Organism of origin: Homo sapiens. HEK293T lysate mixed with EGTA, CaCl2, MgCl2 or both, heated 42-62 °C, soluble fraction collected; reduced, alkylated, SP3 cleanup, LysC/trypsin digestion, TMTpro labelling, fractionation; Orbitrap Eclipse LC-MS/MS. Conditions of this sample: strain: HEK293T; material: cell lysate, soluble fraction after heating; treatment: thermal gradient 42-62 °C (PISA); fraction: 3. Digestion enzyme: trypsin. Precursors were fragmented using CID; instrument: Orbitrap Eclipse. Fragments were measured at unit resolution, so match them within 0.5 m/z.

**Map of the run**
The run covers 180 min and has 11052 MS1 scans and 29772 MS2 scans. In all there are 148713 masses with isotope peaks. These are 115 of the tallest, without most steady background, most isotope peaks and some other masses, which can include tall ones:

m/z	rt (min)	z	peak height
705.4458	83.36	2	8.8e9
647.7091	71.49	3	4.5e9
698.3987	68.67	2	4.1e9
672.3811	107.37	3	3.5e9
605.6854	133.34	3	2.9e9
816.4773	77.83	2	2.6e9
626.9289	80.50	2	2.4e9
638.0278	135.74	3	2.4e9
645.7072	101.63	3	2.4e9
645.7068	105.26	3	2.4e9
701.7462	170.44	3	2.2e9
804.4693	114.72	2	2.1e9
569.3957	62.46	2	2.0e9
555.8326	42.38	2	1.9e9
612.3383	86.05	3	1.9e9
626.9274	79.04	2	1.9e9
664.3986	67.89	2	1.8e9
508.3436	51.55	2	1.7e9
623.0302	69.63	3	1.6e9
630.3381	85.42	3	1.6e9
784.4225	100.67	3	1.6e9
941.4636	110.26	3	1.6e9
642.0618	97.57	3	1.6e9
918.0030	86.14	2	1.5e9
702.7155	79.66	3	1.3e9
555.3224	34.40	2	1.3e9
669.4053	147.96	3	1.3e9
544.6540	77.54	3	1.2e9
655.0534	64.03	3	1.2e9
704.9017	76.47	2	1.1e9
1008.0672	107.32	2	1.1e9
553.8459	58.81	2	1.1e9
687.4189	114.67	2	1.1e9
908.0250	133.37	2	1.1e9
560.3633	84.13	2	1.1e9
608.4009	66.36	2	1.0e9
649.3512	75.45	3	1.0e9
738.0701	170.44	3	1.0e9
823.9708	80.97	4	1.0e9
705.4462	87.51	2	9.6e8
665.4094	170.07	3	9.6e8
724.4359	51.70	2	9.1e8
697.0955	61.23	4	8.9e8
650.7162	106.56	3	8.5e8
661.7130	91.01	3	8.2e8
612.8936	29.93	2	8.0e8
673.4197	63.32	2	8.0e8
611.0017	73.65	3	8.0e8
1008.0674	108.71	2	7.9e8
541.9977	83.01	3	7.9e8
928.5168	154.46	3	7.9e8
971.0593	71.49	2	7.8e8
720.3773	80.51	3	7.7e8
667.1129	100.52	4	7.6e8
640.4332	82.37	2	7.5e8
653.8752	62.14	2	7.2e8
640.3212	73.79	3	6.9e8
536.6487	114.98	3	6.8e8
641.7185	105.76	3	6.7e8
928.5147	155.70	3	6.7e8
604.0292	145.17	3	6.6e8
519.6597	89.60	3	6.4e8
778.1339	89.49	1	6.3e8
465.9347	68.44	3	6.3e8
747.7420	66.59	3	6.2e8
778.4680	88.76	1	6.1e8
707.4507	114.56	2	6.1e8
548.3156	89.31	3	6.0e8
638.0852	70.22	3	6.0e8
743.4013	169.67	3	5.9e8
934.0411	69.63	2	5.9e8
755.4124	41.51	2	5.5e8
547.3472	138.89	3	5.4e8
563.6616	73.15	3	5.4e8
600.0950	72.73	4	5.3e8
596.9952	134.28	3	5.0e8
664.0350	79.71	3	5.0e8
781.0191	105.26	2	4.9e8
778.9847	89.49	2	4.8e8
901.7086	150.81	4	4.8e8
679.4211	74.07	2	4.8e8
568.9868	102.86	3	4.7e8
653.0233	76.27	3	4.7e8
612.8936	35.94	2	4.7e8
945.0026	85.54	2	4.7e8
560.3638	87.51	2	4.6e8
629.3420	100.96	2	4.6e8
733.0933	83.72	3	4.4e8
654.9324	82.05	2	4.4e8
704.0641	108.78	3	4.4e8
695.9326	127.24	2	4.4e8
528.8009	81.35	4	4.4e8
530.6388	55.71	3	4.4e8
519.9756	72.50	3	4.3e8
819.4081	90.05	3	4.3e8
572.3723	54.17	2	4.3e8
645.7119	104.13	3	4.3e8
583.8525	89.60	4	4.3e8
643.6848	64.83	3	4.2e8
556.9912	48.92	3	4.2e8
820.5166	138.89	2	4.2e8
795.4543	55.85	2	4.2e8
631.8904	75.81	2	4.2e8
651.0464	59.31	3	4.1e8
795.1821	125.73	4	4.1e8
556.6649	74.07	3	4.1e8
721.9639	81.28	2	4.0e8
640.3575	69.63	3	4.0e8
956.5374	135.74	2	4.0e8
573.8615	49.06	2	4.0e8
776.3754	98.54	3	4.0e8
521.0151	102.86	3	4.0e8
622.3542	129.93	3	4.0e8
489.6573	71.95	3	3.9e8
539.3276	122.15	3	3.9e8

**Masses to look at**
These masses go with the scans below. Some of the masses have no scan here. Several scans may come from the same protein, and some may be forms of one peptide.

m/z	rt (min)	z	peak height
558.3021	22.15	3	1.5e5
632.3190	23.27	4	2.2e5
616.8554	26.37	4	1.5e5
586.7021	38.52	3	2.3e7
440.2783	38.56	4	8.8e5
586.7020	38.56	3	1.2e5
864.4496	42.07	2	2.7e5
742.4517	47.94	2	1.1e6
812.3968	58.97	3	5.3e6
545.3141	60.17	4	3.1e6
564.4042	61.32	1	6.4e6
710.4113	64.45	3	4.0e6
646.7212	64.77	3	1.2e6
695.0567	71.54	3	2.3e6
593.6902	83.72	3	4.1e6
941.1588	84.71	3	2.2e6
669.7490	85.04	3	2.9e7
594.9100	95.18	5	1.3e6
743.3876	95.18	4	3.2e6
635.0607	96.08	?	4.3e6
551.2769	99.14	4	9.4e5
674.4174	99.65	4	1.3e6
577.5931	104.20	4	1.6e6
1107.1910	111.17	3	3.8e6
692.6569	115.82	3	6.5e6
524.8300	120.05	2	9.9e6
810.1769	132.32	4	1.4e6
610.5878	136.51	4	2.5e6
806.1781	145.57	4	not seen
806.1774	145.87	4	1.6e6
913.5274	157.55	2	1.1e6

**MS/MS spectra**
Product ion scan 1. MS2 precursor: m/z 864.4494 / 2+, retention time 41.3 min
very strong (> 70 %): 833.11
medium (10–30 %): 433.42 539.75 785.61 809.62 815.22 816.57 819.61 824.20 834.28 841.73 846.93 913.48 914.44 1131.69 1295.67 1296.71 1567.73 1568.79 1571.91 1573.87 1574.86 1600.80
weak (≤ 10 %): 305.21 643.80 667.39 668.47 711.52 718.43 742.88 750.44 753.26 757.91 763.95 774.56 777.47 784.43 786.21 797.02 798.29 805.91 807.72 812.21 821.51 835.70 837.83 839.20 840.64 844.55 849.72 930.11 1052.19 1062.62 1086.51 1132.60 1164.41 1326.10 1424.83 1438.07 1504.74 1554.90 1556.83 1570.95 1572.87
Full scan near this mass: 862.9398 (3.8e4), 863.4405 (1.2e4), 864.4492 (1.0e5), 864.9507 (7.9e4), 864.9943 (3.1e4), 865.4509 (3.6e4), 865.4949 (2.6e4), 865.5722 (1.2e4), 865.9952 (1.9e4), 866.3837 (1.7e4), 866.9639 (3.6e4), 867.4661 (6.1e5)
Identified fragments: y8 1295.67, b3 667.39, b5 913.48, b1 or y1-H2O 433.42
Best hit: [+304.2071]-QYAMDYSNK[+304.2071]
Probability correct: 90%
Source protein: Interferon-induced protein with tetratricopeptide repeats 3 (IFIT3, O14879)

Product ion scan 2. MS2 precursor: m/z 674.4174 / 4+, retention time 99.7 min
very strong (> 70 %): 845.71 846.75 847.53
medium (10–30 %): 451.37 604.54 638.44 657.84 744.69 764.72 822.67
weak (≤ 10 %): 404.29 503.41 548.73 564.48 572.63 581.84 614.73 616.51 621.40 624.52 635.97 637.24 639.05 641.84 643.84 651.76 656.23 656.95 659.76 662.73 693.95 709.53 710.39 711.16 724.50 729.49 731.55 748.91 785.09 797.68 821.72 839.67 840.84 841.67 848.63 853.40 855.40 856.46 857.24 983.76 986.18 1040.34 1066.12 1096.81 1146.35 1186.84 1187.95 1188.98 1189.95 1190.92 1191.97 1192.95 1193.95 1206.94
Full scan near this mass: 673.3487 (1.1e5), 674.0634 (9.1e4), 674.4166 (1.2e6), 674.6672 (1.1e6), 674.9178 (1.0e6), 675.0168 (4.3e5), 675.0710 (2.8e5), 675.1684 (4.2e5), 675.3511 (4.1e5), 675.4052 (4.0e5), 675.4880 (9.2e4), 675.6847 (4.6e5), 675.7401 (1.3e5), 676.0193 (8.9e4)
Identified fragments: y1 451.37, y2 564.48, y3 724.50, y4 853.40, y7++ 604.54, y12++ 983.76, y12+++ 656.23, y13++ 1040.34, y14++ 1096.81, y15++ 1146.35, y15+++ 764.72, b1 404.29, b2 503.41, b3 616.51, b4 729.49, b7++ 638.44, b9++ 744.69, b10++ 822.67, b13++ 986.18, b13+++ 657.84
Best hit: [+304.2071]-VVLIGGK[+304.2071]PDRVVEC[+57.0215]IK[+304.2071]
Probability correct: 99%
Source protein: Isoform 3 of Heterogeneous nuclear ribonucleoprotein K (HNRNPK, P61978-3) (or a close relative)

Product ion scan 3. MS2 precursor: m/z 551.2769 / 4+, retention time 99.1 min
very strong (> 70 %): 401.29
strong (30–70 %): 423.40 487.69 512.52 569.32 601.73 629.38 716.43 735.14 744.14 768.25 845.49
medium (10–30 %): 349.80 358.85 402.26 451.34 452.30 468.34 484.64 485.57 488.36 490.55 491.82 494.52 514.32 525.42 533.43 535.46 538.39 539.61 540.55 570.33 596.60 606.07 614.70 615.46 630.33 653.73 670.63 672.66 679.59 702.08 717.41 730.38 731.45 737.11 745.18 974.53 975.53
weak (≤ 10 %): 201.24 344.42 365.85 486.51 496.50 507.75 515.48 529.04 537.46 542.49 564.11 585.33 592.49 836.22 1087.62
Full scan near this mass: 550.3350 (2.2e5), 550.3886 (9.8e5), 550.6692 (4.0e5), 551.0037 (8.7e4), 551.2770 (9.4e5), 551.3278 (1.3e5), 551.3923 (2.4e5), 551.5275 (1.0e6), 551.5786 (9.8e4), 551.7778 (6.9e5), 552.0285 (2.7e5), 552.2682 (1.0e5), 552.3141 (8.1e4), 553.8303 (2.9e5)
Identified fragments: y3 401.29, y3++ 201.24, y4 514.32, y5 629.38, y6 730.38, y6++ 365.85, y8++ 494.52, y11++ 679.59, y12++ 744.14, b1 468.34, b2 569.32, b3 716.43, b4 845.49, b4++ 423.40, b5 974.53, b6 1087.62, b8++ 672.66, b9++ 737.11, y3 13C 402.26, b2 13C 570.33, y5 13C 630.33, b3 13C 717.41, y6 13C 731.45, b5 13C 975.53
Best hit: [+304.2071]-YTFEEIQQETDIPER
Probability correct: 99%
Source protein: Cullin-3 (CUL3, Q13618)

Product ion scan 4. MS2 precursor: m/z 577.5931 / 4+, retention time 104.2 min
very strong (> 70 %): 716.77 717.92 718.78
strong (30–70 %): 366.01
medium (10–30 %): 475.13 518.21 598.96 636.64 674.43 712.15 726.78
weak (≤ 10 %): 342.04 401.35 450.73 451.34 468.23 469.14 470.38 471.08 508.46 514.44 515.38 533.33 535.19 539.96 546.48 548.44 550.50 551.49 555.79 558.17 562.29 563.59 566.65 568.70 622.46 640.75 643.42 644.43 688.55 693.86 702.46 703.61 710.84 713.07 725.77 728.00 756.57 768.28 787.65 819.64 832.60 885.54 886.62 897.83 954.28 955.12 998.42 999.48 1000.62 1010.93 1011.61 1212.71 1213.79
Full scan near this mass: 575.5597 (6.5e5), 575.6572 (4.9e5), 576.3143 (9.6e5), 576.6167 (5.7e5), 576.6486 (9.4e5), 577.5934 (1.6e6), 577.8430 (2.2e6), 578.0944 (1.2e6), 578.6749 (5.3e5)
Identified fragments: y3 401.35, y4 514.44, y5 643.42, y6 756.57, y7 885.54, y10 1212.71, b7++ 712.15, b7+++ 475.13, b8+++ 518.21, b10+++ 598.96, b11++ 954.28, b11+++ 636.64, b12+++ 674.43, y4 13C 515.38, y5 13C 644.43, y7 13C 886.62
Best hit: [+304.2071]-SK[+304.2071]RDPTEEIEILLR
Probability correct: 99%
Source protein: Ribosomal protein S6 kinase alpha-3 (RPS6KA3, P51812)

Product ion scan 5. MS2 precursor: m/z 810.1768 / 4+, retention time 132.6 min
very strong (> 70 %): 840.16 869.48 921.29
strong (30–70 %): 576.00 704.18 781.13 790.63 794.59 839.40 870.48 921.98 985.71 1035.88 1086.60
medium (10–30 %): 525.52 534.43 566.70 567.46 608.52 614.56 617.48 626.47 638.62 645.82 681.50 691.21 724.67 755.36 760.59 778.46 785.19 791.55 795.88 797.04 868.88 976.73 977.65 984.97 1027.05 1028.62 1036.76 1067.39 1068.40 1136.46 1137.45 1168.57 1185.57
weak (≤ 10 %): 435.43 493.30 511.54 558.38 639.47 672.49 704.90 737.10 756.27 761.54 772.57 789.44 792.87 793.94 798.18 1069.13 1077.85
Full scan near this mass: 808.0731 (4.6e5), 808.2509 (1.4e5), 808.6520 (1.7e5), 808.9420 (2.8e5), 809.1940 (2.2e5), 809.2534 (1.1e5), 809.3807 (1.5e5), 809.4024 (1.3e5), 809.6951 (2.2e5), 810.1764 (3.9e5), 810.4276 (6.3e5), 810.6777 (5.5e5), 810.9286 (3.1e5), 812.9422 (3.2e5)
Identified fragments: y8++ 638.62, y9++ 704.18, y10++ 760.59, y12++ 839.40, y13++ 921.29, y13+++ 614.56, y14++ 984.97, y15++ 1035.88, y16+++ 724.67, y18+++ 790.63, b2 493.30, b4 755.36, b5 869.48, b7 1067.39, b8 1168.57, b11++ 781.13, b5 13C 870.48, b7 13C 1068.40
Best hit: [+304.2071]-STM[+15.9949]DNPTTTQYASLMHSFILK[+304.2071]AR
Probability correct: 99%
Source protein: Dynein light chain roadblock-type 1 (DYNLRB1, Q9NP97)

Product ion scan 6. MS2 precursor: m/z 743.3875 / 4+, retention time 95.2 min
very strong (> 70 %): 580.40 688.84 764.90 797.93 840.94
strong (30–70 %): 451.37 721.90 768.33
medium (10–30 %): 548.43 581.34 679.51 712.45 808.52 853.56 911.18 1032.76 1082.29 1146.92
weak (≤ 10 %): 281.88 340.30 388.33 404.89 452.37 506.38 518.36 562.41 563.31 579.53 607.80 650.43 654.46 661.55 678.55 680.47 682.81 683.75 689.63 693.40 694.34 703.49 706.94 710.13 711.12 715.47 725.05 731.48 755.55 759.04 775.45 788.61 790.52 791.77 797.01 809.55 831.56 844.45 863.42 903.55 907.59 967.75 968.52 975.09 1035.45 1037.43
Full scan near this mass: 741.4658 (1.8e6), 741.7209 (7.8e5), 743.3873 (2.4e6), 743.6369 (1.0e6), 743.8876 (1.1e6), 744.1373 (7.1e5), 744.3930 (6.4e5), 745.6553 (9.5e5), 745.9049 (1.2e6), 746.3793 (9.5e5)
Identified fragments: y1 451.37, y2 580.40, y3 679.51, y4 808.52, y5 907.59, b5 863.42, b10++ 711.12, b12++ 797.01, b13++ 853.56, b14++ 911.18, b15++ 975.09, b15+++ 650.43, b16++ 1032.76, b16+++ 688.84, b17++ 1082.29, b17+++ 721.90, b18++ 1146.92, b18+++ 764.90, b19+++ 797.93, b20+++ 840.94, y2-H2O 562.41, y3-H2O 661.55, y4-H2O 790.52, b7-H2O++ 548.43, y1 13C 452.37, y2-H2O 13C 563.31, y2 13C 581.34, y3 13C 680.47, y4 13C 809.55
Best hit: [+304.2071]-DLSQDIHGHLGDIDQDVEVEK[+304.2071]
Probability correct: 99%
Source protein: Fanconi anemia group I protein (FANCI, Q9NVI1)

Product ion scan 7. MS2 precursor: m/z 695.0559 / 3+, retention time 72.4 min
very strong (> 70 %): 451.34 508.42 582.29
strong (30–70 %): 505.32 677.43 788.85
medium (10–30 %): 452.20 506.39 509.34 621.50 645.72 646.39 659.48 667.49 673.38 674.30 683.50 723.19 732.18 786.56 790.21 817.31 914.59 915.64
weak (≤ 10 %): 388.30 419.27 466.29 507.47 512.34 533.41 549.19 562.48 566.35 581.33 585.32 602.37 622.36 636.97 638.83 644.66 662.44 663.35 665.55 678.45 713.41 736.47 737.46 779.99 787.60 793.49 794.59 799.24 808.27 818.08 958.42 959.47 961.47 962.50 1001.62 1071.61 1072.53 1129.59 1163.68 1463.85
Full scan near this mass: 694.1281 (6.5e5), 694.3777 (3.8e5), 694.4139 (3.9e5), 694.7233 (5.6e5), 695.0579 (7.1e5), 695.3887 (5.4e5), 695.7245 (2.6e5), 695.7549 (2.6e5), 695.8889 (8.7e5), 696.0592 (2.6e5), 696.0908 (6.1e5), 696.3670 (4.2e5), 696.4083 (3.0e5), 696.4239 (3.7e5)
Identified fragments: y1 451.34, y2 508.42, y3 621.50, y4 736.47, y5 793.49, y9++ 585.32, y13++ 790.21, b2 505.32, b4 673.38, b5 786.56, b6 914.59, b7 1001.62, b10++ 645.72, b12++ 732.18, b13++ 788.85, b14++ 817.31, b8-NH3 1071.61, b10-H2O++ 636.97, b11-H2O++ 665.55, b12-H2O++ 723.19, y1 13C 452.20, b2 13C 506.39, y2 13C 509.34, y3 13C 622.36
Best hit: [+304.2071]-SIPALQSSDSGDLGK[+304.2071]
Probability correct: 99%
Source protein: Zinc finger transcription factor Trps1 (TRPS1, Q9UHF7)

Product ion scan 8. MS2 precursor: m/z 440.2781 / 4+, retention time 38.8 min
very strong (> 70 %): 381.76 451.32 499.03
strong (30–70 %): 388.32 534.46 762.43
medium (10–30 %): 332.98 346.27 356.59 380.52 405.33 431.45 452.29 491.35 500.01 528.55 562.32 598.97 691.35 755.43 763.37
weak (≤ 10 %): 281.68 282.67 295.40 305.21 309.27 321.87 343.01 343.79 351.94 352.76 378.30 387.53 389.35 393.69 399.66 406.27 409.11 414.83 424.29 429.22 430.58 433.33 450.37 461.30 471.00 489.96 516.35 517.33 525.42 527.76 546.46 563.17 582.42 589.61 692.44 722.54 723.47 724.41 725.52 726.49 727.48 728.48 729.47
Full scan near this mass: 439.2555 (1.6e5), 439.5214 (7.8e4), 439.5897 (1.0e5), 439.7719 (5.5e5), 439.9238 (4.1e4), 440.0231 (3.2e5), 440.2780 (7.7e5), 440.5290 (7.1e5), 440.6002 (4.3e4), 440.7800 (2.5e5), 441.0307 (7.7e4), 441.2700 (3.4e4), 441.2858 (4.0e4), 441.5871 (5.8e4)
Identified fragments: y1 451.32, y3++ 499.03, y4++ 534.46, y4+++ 356.59, y5++ 598.97, b2 491.35, b3 562.32, b4 691.35, b4++ 346.27, b5 762.43, b5++ 381.76, y1 13C 452.29, b3 13C 563.17, b4 13C 692.44, b5 13C 763.37
Best hit: [+304.2071]-DAAEAIK[+304.2071]K[+304.2071]
Probability correct: 99%
Source protein: Isocitrate dehydrogenase [NADP] cytoplasmic (IDH1, O75874)

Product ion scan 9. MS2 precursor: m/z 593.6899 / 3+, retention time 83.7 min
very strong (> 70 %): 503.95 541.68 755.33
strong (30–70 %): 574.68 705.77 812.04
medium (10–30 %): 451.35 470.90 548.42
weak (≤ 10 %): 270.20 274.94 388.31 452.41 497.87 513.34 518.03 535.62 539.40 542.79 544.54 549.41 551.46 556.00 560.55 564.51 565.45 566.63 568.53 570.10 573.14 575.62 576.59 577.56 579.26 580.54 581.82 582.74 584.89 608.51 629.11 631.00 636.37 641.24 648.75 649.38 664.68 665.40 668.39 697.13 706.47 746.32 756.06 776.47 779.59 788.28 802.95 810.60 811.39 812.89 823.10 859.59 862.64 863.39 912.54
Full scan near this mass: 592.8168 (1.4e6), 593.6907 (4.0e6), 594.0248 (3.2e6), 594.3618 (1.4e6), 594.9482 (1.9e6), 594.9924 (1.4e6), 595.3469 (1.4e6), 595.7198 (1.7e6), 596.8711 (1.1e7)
Identified fragments: none made
Best hit: none found

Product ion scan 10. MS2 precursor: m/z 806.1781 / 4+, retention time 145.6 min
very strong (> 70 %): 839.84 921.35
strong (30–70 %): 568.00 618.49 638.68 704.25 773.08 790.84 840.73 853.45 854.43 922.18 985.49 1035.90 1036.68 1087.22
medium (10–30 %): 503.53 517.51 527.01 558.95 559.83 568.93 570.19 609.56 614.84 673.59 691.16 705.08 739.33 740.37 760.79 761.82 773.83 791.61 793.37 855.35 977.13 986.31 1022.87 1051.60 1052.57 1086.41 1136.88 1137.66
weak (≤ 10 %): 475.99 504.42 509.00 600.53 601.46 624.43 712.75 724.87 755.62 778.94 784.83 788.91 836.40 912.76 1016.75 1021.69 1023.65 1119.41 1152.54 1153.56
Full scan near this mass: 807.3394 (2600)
Relative to scan 5, this peptide measures about 15.99 Da lighter. Shared peaks include scan 5's y8++, y9++, y10++, y12++, y13++, y15++ and y18+++. Shifted by that mass, divided by the ion's charge: scan 5's b4 to 739.33, b5 to 853.45, b8 to 1152.54, b11++ to 773.08.
Identified fragments: y7++ 570.19, y8++ 638.68, y9++ 704.25, y10++ 760.79, y12++ 839.84, y13++ 921.35, y14++ 985.49, y15++ 1035.90, y17++ 1136.88, y18+++ 790.84, b3 624.43, b4 739.33, b5 853.45, b8 1152.54, b11++ 773.08, b22+++ 1016.75, b5-NH3 836.40, b7 or y6 1051.60, y16++ or b17++ 1086.41, b5 13C 854.43
Best hit: [+304.2071]-STMDNPTTTQYASLMHSFILK[+304.2071]AR
Probability correct: 99%
Source protein: Dynein light chain roadblock-type 1 (DYNLRB1, Q9NP97)

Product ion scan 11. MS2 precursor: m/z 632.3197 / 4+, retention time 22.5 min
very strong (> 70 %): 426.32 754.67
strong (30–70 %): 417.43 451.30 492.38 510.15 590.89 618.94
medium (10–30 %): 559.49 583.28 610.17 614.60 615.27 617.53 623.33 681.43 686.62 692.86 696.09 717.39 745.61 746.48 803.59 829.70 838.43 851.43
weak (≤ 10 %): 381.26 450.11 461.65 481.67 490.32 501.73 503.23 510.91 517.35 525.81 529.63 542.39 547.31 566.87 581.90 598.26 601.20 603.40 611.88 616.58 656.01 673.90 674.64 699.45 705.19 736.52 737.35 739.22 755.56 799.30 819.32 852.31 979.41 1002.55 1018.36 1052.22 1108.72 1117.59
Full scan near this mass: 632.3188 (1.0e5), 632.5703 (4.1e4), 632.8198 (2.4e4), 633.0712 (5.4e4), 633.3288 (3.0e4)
Identified fragments: y1 451.30, y7++ 510.15, y11++ 673.90, y12++ 717.39, b7 979.41, b9++ 590.89, b10++ 618.94, y7-NH3 1002.55, b2-H2O 517.35, b12-H2O++ 696.09, b13-H2O++ 745.61, y5++ or b5++ 426.32, b13++ or y4 754.67, y15++ or b15++ 838.43, y5 or b5 851.43
Best hit: [+304.2071]-TEDSNAGNSGGNVPAPDSTK[+304.2071]
Probability correct: 99%
Source protein: Golgin subfamily A member 3 (GOLGA3, Q08378)

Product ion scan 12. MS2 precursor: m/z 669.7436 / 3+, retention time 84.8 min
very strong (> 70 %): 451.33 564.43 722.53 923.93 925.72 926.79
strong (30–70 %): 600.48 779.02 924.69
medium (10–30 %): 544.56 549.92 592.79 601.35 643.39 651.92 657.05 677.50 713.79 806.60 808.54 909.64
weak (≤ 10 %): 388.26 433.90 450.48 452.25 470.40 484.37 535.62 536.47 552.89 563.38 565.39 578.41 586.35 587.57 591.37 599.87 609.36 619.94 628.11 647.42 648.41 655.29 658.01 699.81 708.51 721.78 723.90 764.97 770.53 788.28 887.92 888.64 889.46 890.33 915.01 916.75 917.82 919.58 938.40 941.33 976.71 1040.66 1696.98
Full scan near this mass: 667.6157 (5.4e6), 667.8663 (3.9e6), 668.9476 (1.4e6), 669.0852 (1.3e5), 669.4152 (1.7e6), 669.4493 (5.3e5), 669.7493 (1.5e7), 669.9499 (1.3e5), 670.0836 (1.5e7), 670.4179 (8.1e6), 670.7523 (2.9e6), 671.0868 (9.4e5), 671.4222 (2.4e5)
Identified fragments: y1 451.33, y2 564.43, y3 677.50, y4 808.54, y5 909.64, y6 1040.66, b2++ 433.90, b3++ 484.37, b4++ 549.92, b5++ 600.48, b7++ 722.53, b8++ 779.02, b5-H2O++ 591.37, b6-H2O++ 657.05, b7-H2O++ or b7-NH3++ 713.79, y1 13C 452.25, y2 13C 565.39
Best hit: [+304.2071]-K[+304.2071]ETMTMILK[+304.2071]
Probability correct: 99%
Source protein: Ribosomal protein S6 kinase alpha-3 (RPS6KA3, P51812)

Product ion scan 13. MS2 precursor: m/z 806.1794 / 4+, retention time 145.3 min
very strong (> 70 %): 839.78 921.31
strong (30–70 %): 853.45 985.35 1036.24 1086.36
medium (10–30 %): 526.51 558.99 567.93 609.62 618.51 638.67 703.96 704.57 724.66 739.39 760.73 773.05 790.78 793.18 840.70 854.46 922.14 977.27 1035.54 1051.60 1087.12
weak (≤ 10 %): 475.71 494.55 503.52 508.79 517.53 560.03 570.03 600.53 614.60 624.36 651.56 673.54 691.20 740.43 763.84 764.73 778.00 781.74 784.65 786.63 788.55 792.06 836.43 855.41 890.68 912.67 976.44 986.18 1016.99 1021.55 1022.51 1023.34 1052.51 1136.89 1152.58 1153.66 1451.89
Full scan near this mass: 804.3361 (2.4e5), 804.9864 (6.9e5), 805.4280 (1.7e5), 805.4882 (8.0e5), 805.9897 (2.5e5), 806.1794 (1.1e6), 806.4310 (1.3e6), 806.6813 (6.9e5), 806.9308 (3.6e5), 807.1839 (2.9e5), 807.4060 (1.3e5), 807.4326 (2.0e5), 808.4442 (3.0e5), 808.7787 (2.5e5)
Same precursor as scan 10 and at about the same time. The peaks in common include scan 10's y9++, y10++, y12++, y13++, y14++, y15++, y17++ and y18+++.
Identified fragments: y7++ 570.03, y8++ 638.67, y9++ 703.96, y10++ 760.73, y12++ 839.78, y13++ 921.31, y14++ 985.35, y15++ 1035.54, y16+++ 724.66, y17++ 1136.89, y18+++ 790.78, b3 624.36, b4 739.39, b5 853.45, b8 1152.58, b11++ 773.05, b5-NH3 836.43, b11-H2O++ 763.84, y6++ or b7++ 526.51, y6 or b7 1051.60, y16++ or b17++ 1086.36, b4 13C 740.43, b5 13C 854.46
Best hit: [+304.2071]-STMDNPTTTQYASLMHSFILK[+304.2071]AR
Probability correct: 99%
Source protein: Dynein light chain roadblock-type 1 (DYNLRB1, Q9NP97)

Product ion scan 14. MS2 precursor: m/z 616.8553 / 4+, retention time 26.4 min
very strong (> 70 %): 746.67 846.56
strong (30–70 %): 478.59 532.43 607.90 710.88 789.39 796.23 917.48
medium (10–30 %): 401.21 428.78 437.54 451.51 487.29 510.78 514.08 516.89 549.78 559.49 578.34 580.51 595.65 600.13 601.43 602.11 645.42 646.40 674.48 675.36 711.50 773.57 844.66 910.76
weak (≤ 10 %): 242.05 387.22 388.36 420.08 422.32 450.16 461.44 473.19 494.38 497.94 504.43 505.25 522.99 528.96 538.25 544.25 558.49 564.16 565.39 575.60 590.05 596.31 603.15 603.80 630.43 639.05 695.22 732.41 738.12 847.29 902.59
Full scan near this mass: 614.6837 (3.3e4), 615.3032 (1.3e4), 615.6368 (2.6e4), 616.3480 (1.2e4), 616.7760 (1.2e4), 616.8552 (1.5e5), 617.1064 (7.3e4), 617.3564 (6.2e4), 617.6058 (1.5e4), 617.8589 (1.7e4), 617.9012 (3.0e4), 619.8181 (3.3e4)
Identified fragments: y3 401.21, y6 732.41, y7 789.39, y8 917.48, y9++ 675.36, y10++ 710.88, y11++ 746.67, y12++ 796.23, y13++ 846.56, y14++ 910.76, b2 532.43, b4 773.57, b4++ 387.22, b7++ 522.99, b8++ 558.49, a2 504.43
Best hit: VK[+304.2071]IQTVAAK[+304.2071]QGESDPER
Probability correct: 99%
Source protein: Cullin-3 (CUL3, Q13618)

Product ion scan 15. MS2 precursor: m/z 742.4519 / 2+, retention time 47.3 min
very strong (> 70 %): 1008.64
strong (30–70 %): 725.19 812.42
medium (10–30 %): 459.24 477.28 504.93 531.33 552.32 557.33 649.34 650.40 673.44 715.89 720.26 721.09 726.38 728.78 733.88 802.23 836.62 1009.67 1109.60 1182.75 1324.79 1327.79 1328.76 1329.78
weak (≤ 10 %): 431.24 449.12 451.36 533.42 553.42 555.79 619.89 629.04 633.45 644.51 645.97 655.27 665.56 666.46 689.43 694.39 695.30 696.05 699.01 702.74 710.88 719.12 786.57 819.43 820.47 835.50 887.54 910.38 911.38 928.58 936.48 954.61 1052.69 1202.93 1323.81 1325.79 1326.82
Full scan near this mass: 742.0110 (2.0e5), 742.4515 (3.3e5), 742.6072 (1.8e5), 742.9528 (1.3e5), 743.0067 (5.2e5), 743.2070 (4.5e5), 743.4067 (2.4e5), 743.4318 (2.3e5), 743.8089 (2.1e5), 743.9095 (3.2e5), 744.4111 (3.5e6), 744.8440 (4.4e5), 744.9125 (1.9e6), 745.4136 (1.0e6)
Identified fragments: y1 451.36, y2 552.32, y3 665.56, y5 835.50, b3 649.34, b5 819.43, b4-NH3 689.43
Best hit: [+304.2071]-QTDGILTK[+304.2071]
Probability correct: 90%
Source protein: Phosphatidylinositol-3,5-bisphosphate 3-phosphatase MTMR6 (MTMR6, Q9Y217)

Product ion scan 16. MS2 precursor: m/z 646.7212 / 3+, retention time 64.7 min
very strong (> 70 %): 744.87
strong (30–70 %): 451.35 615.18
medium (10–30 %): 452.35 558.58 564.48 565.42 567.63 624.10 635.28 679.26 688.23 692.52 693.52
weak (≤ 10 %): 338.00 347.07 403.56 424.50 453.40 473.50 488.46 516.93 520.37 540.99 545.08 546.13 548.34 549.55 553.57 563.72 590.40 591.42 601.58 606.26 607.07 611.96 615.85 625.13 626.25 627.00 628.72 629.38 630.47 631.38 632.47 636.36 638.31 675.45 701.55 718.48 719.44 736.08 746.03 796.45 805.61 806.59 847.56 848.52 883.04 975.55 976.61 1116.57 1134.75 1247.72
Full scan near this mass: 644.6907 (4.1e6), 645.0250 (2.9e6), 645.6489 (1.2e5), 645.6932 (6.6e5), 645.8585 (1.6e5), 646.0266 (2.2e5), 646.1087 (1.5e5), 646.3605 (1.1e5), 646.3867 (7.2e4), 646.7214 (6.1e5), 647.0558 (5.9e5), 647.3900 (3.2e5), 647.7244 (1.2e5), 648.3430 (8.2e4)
Identified fragments: y1 451.35, y2 564.48, y3 692.52, y4 805.61, b3 590.40, b4 718.48, b5 847.56, b6 975.55, b6++ 488.46, b7++ 516.93, b8++ 567.63, b9++ 624.10, b10++ 688.23, b11++ 744.87, b4-NH3 701.55, b8-H2O++ 558.58, b9-H2O++ 615.18, b10-H2O++ 679.26, y1 13C 452.35, y2 13C 565.42
Best hit: [+304.2071]-ATIQEQGTLQIK[+304.2071]
Probability correct: 99%
Source protein: Roundabout homolog 2 (ROBO2, Q9HCK4)

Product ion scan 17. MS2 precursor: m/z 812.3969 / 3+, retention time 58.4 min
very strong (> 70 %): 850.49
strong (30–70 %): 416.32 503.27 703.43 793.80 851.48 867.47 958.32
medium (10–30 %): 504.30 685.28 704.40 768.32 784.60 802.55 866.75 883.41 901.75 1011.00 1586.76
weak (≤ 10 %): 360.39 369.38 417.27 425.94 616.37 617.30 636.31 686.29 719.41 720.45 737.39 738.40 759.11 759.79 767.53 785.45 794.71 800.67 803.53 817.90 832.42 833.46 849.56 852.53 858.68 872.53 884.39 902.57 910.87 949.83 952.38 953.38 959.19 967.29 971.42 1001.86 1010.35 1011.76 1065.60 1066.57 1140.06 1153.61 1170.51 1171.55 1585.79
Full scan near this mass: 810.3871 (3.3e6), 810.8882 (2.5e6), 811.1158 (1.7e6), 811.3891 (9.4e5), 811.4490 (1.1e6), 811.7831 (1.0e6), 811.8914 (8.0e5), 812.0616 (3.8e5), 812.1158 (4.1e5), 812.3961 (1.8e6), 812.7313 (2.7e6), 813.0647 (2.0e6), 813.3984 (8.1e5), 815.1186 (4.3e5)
Identified fragments: y4 416.32, y5 503.27, y6 616.37, y7 703.43, y8 802.55, y15 1585.79, y15++ 793.80, b3 636.31, b4 737.39, b5 850.49, b11++ 768.32, b13++ 866.75, b4-H2O 719.41, b5-H2O 832.42, b15-H2O++ 958.32, y15-H2O++ or y8-H2O 784.60, b14-H2O++ or y9 901.75, y4 13C 417.27, y6 13C 617.30, y7 13C 704.40, b4 13C 738.40, y8 13C 803.53, b5 13C 851.48
Best hit: [+304.2071]-C[+57.0215]GNTIPDDDNQVVSLSPGSR
Probability correct: 90%
Source protein: Laminin subunit beta-1 (LAMB1, P07942)

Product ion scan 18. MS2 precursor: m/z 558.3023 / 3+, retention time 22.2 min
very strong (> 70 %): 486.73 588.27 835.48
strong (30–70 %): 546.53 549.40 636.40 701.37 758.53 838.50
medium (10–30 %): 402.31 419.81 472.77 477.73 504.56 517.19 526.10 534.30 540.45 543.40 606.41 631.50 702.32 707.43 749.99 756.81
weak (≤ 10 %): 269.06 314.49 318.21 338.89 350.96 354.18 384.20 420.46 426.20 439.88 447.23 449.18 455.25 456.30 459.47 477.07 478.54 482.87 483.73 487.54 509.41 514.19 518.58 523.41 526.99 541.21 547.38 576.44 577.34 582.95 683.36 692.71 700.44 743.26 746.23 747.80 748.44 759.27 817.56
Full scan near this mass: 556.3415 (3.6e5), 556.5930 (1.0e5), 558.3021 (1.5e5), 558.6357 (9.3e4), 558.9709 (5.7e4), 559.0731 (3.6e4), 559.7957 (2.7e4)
Identified fragments: y3 402.31, y4 517.19, y5 588.27, y6 701.37, y7 838.50, y7++ 419.81, b3 606.41, b4 707.43, b5 835.48, b6++ 486.73, b7++ 543.40, b9++ 636.40, b10++ 700.44, b11++ 749.99, b5-H2O 817.56, y9++ or b7-H2O++ 534.30, y6 13C 702.32
Best hit: [+304.2071]-TAETQHIADQVR
Probability correct: 99%
Source protein: Cystatin-B (CSTB, P04080)

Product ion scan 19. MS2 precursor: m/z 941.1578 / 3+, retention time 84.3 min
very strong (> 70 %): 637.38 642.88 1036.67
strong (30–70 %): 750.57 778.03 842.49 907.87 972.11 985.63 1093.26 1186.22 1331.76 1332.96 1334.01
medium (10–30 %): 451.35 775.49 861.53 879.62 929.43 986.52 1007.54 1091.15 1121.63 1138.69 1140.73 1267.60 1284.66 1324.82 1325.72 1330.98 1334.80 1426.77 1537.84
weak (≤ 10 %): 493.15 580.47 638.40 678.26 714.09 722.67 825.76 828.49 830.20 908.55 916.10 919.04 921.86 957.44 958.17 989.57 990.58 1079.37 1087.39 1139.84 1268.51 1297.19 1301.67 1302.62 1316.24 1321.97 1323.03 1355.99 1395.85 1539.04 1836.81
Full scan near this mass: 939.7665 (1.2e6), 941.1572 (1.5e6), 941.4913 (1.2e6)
Identified fragments: y1 451.35, y2 580.47, y3 637.38, y4 750.57, y5 879.62, y6 1007.54, y7 1138.69, y8 1267.60, y9 1395.85, y11 1537.84, y14 1836.81, y14++ 919.04, b4 775.49, b6 985.63, b9 1284.66, b9++ 642.88, b10++ 678.26, b11 1426.77, b11++ 714.09, b12++ 778.03, b13++ 842.49, b14++ 907.87, b15++ 972.11, b16++ 1036.67, b17++ 1093.26, b19++ 1186.22, y6-H2O 989.57, y5-H2O or y13-H2O++ 861.53, b18++ or y7-NH3 1121.63, y3 13C 638.40, b6 13C 986.52, y7 13C 1139.84, y8 13C 1268.51
Best hit: [+304.2071]-GRQEPIPSDAAQEMQELGEK[+304.2071]
Probability correct: 99%
Source protein: FYVE and coiled-coil domain-containing protein 1 (FYCO1, Q9BQS8)

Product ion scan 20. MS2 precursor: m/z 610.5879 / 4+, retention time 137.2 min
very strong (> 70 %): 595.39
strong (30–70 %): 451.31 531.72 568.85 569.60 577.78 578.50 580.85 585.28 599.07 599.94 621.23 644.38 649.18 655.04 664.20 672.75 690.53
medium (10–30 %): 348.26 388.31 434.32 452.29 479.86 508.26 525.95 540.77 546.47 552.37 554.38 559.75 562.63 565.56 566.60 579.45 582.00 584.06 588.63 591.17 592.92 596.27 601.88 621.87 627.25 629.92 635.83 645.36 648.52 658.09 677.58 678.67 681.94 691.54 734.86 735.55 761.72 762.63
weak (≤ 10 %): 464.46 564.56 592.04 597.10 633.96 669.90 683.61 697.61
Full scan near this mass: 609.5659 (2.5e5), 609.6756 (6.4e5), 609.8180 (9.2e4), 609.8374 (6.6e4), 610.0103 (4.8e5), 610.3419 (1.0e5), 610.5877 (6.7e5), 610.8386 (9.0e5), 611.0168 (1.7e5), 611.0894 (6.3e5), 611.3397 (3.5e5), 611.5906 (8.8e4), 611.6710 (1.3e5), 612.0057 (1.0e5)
Identified fragments: none made
Best hit: no reliable match

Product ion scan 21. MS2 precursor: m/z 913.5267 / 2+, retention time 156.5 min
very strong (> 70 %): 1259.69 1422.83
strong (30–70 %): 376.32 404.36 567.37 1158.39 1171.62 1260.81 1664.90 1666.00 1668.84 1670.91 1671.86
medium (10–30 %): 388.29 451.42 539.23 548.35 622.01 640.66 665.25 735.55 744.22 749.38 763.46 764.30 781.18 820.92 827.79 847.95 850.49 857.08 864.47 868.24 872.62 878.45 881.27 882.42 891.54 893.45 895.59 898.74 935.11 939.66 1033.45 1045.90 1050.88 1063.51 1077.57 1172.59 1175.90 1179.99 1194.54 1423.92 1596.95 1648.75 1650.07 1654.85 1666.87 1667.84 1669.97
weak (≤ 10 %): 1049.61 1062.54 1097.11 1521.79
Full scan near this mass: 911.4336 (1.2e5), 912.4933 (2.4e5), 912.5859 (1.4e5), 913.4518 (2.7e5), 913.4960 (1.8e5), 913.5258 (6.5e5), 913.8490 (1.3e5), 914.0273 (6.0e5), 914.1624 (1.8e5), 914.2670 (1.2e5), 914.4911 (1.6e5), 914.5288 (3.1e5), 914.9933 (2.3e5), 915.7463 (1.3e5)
Identified fragments: y4 548.35, y6 749.38, y10 1063.51, y12 1259.69, y13 1422.83, b1 404.36, b2 567.37, b4 763.46, b5 850.49, b8 1077.57, a1 376.32, a4 735.55, a8 1049.61, y12 13C 1260.81, y13 13C 1423.92
Best hit: [+304.2071]-VYPVSGGLSNLLFR
Probability correct: 90%
Source protein: Choline/ethanolamine kinase (CHKB, Q9Y259)

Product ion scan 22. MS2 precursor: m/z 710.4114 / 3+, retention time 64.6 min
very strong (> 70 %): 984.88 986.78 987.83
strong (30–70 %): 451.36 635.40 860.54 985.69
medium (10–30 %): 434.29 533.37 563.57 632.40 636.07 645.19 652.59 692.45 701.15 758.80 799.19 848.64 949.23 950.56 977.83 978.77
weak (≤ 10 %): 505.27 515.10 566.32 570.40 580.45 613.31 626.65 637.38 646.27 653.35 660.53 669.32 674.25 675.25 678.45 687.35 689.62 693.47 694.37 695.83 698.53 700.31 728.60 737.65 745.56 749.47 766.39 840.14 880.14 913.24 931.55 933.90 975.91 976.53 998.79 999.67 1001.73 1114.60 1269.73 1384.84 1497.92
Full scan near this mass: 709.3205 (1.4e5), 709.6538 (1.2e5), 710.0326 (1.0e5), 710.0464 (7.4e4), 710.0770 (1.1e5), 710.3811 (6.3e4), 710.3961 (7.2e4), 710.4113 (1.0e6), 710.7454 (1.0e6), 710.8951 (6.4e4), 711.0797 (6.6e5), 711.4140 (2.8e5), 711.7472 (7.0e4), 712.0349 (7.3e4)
Identified fragments: y8 1269.73, y8++ 635.40, y9 1384.84, y10 1497.92, y10++ 749.47, y11++ 799.19, y12++ 848.64, b1 434.29, b2 533.37, b3 632.40, b4 745.56, b5 860.54, b6 931.55, a2 505.27
Best hit: [+304.2071]-EVVLDANTTQFK[+304.2071]R
Probability correct: 99%
Source protein: 1-phosphatidylinositol 4,5-bisphosphate phosphodiesterase beta-3 (PLCB3, Q01970)

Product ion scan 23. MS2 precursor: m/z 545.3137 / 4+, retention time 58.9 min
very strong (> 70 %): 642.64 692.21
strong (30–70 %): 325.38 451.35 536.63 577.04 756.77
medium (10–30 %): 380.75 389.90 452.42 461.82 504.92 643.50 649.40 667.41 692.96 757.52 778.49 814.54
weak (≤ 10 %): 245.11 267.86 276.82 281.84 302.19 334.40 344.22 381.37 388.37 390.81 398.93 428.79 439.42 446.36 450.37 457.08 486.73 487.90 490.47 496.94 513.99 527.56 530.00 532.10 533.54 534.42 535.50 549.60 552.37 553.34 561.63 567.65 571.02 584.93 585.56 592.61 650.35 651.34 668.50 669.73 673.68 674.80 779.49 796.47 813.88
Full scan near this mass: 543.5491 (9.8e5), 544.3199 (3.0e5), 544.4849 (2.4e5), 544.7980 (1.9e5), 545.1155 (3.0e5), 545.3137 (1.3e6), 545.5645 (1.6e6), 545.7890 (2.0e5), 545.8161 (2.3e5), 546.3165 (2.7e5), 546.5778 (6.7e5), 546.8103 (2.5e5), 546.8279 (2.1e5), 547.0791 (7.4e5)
Identified fragments: y1 451.35, y2 552.37, y3 667.41, y4 796.47, y8++ 577.04, b8++ 513.99, b10++ 584.93, b11++ 642.64, b12++ 692.21, b13++ 756.77, y3-H2O 649.40, y4-H2O 778.49, b8-H2O++ 504.92, y1 13C 452.42, y3-H2O 13C 650.35, y3 13C 668.50
Best hit: [+304.2071]-LRPGALGGAADVEDTK[+304.2071]
Probability correct: 99%
Source protein: 1-phosphatidylinositol 4,5-bisphosphate phosphodiesterase beta-3 (PLCB3, Q01970)

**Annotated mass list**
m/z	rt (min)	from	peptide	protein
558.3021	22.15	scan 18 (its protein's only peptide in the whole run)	[+304.2071]-TAETQHIADQVR	CSTB (rests on one peptide)
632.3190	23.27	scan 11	[+304.2071]-TEDSNAGNSGGNVPAPDSTK[+304.2071]	GOLGA3
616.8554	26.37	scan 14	VK[+304.2071]IQTVAAK[+304.2071]QGESDPER	CUL3
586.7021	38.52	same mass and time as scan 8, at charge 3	[+304.2071]-DAAEAIK[+304.2071]K[+304.2071]	IDH1
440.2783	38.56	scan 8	[+304.2071]-DAAEAIK[+304.2071]K[+304.2071]	IDH1
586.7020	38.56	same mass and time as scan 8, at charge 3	[+304.2071]-DAAEAIK[+304.2071]K[+304.2071]	IDH1
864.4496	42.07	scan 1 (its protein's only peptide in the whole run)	[+304.2071]-QYAMDYSNK[+304.2071]	IFIT3 (rests on one peptide)
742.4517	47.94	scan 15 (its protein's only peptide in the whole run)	[+304.2071]-QTDGILTK[+304.2071]	MTMR6 (rests on one peptide)
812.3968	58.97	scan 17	[+304.2071]-C[+57.0215]GNTIPDDDNQVVSLSPGSR	LAMB1
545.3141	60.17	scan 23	[+304.2071]-LRPGALGGAADVEDTK[+304.2071]	PLCB3
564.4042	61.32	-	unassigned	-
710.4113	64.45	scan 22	[+304.2071]-EVVLDANTTQFK[+304.2071]R	PLCB3
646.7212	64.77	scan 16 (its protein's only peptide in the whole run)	[+304.2071]-ATIQEQGTLQIK[+304.2071]	ROBO2 (rests on one peptide)
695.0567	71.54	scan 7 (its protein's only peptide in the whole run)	[+304.2071]-SIPALQSSDSGDLGK[+304.2071]	TRPS1 (rests on one peptide)
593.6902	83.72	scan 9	unassigned	-
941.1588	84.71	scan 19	[+304.2071]-GRQEPIPSDAAQEMQELGEK[+304.2071]	FYCO1
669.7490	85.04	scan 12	[+304.2071]-K[+304.2071]ETMTMILK[+304.2071]	RPS6KA3
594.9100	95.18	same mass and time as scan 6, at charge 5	[+304.2071]-DLSQDIHGHLGDIDQDVEVEK[+304.2071]	FANCI
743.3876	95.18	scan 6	[+304.2071]-DLSQDIHGHLGDIDQDVEVEK[+304.2071]	FANCI
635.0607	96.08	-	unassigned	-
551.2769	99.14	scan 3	[+304.2071]-YTFEEIQQETDIPER	CUL3
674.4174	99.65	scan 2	[+304.2071]-VVLIGGK[+304.2071]PDRVVEC[+57.0215]IK[+304.2071]	HNRNPK (or a close relative)
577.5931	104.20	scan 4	[+304.2071]-SK[+304.2071]RDPTEEIEILLR	RPS6KA3
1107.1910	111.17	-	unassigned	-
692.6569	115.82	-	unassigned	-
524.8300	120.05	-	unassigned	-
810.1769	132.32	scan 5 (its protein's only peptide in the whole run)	[+304.2071]-STM[+15.9949]DNPTTTQYASLMHSFILK[+304.2071]AR	DYNLRB1 (rests on one peptide)
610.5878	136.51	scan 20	unassigned	-
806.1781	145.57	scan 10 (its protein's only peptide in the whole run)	[+304.2071]-STMDNPTTTQYASLMHSFILK[+304.2071]AR	DYNLRB1 (rests on one peptide)
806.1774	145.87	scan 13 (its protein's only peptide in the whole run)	[+304.2071]-STMDNPTTTQYASLMHSFILK[+304.2071]AR	DYNLRB1 (rests on one peptide)
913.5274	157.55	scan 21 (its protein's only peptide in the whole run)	[+304.2071]-VYPVSGGLSNLLFR	CHKB (rests on one peptide)

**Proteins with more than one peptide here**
- Scans 3 and 14: 2 peptides of Cullin-3 (CUL3, Q13618). These scans cover residues 611-625 and 672-688 of its 768 residues.
- Scans 4 and 12: 2 peptides of Ribosomal protein S6 kinase alpha-3 (RPS6KA3, P51812). These scans cover residues 274-282 and 456-469 of its 740 residues.
- Scans 22 and 23: 2 peptides of 1-phosphatidylinositol 4,5-bisphosphate phosphodiesterase beta-3 (PLCB3, Q01970). These scans cover residues 1007-1022 and 1070-1082 of its 1234 residues.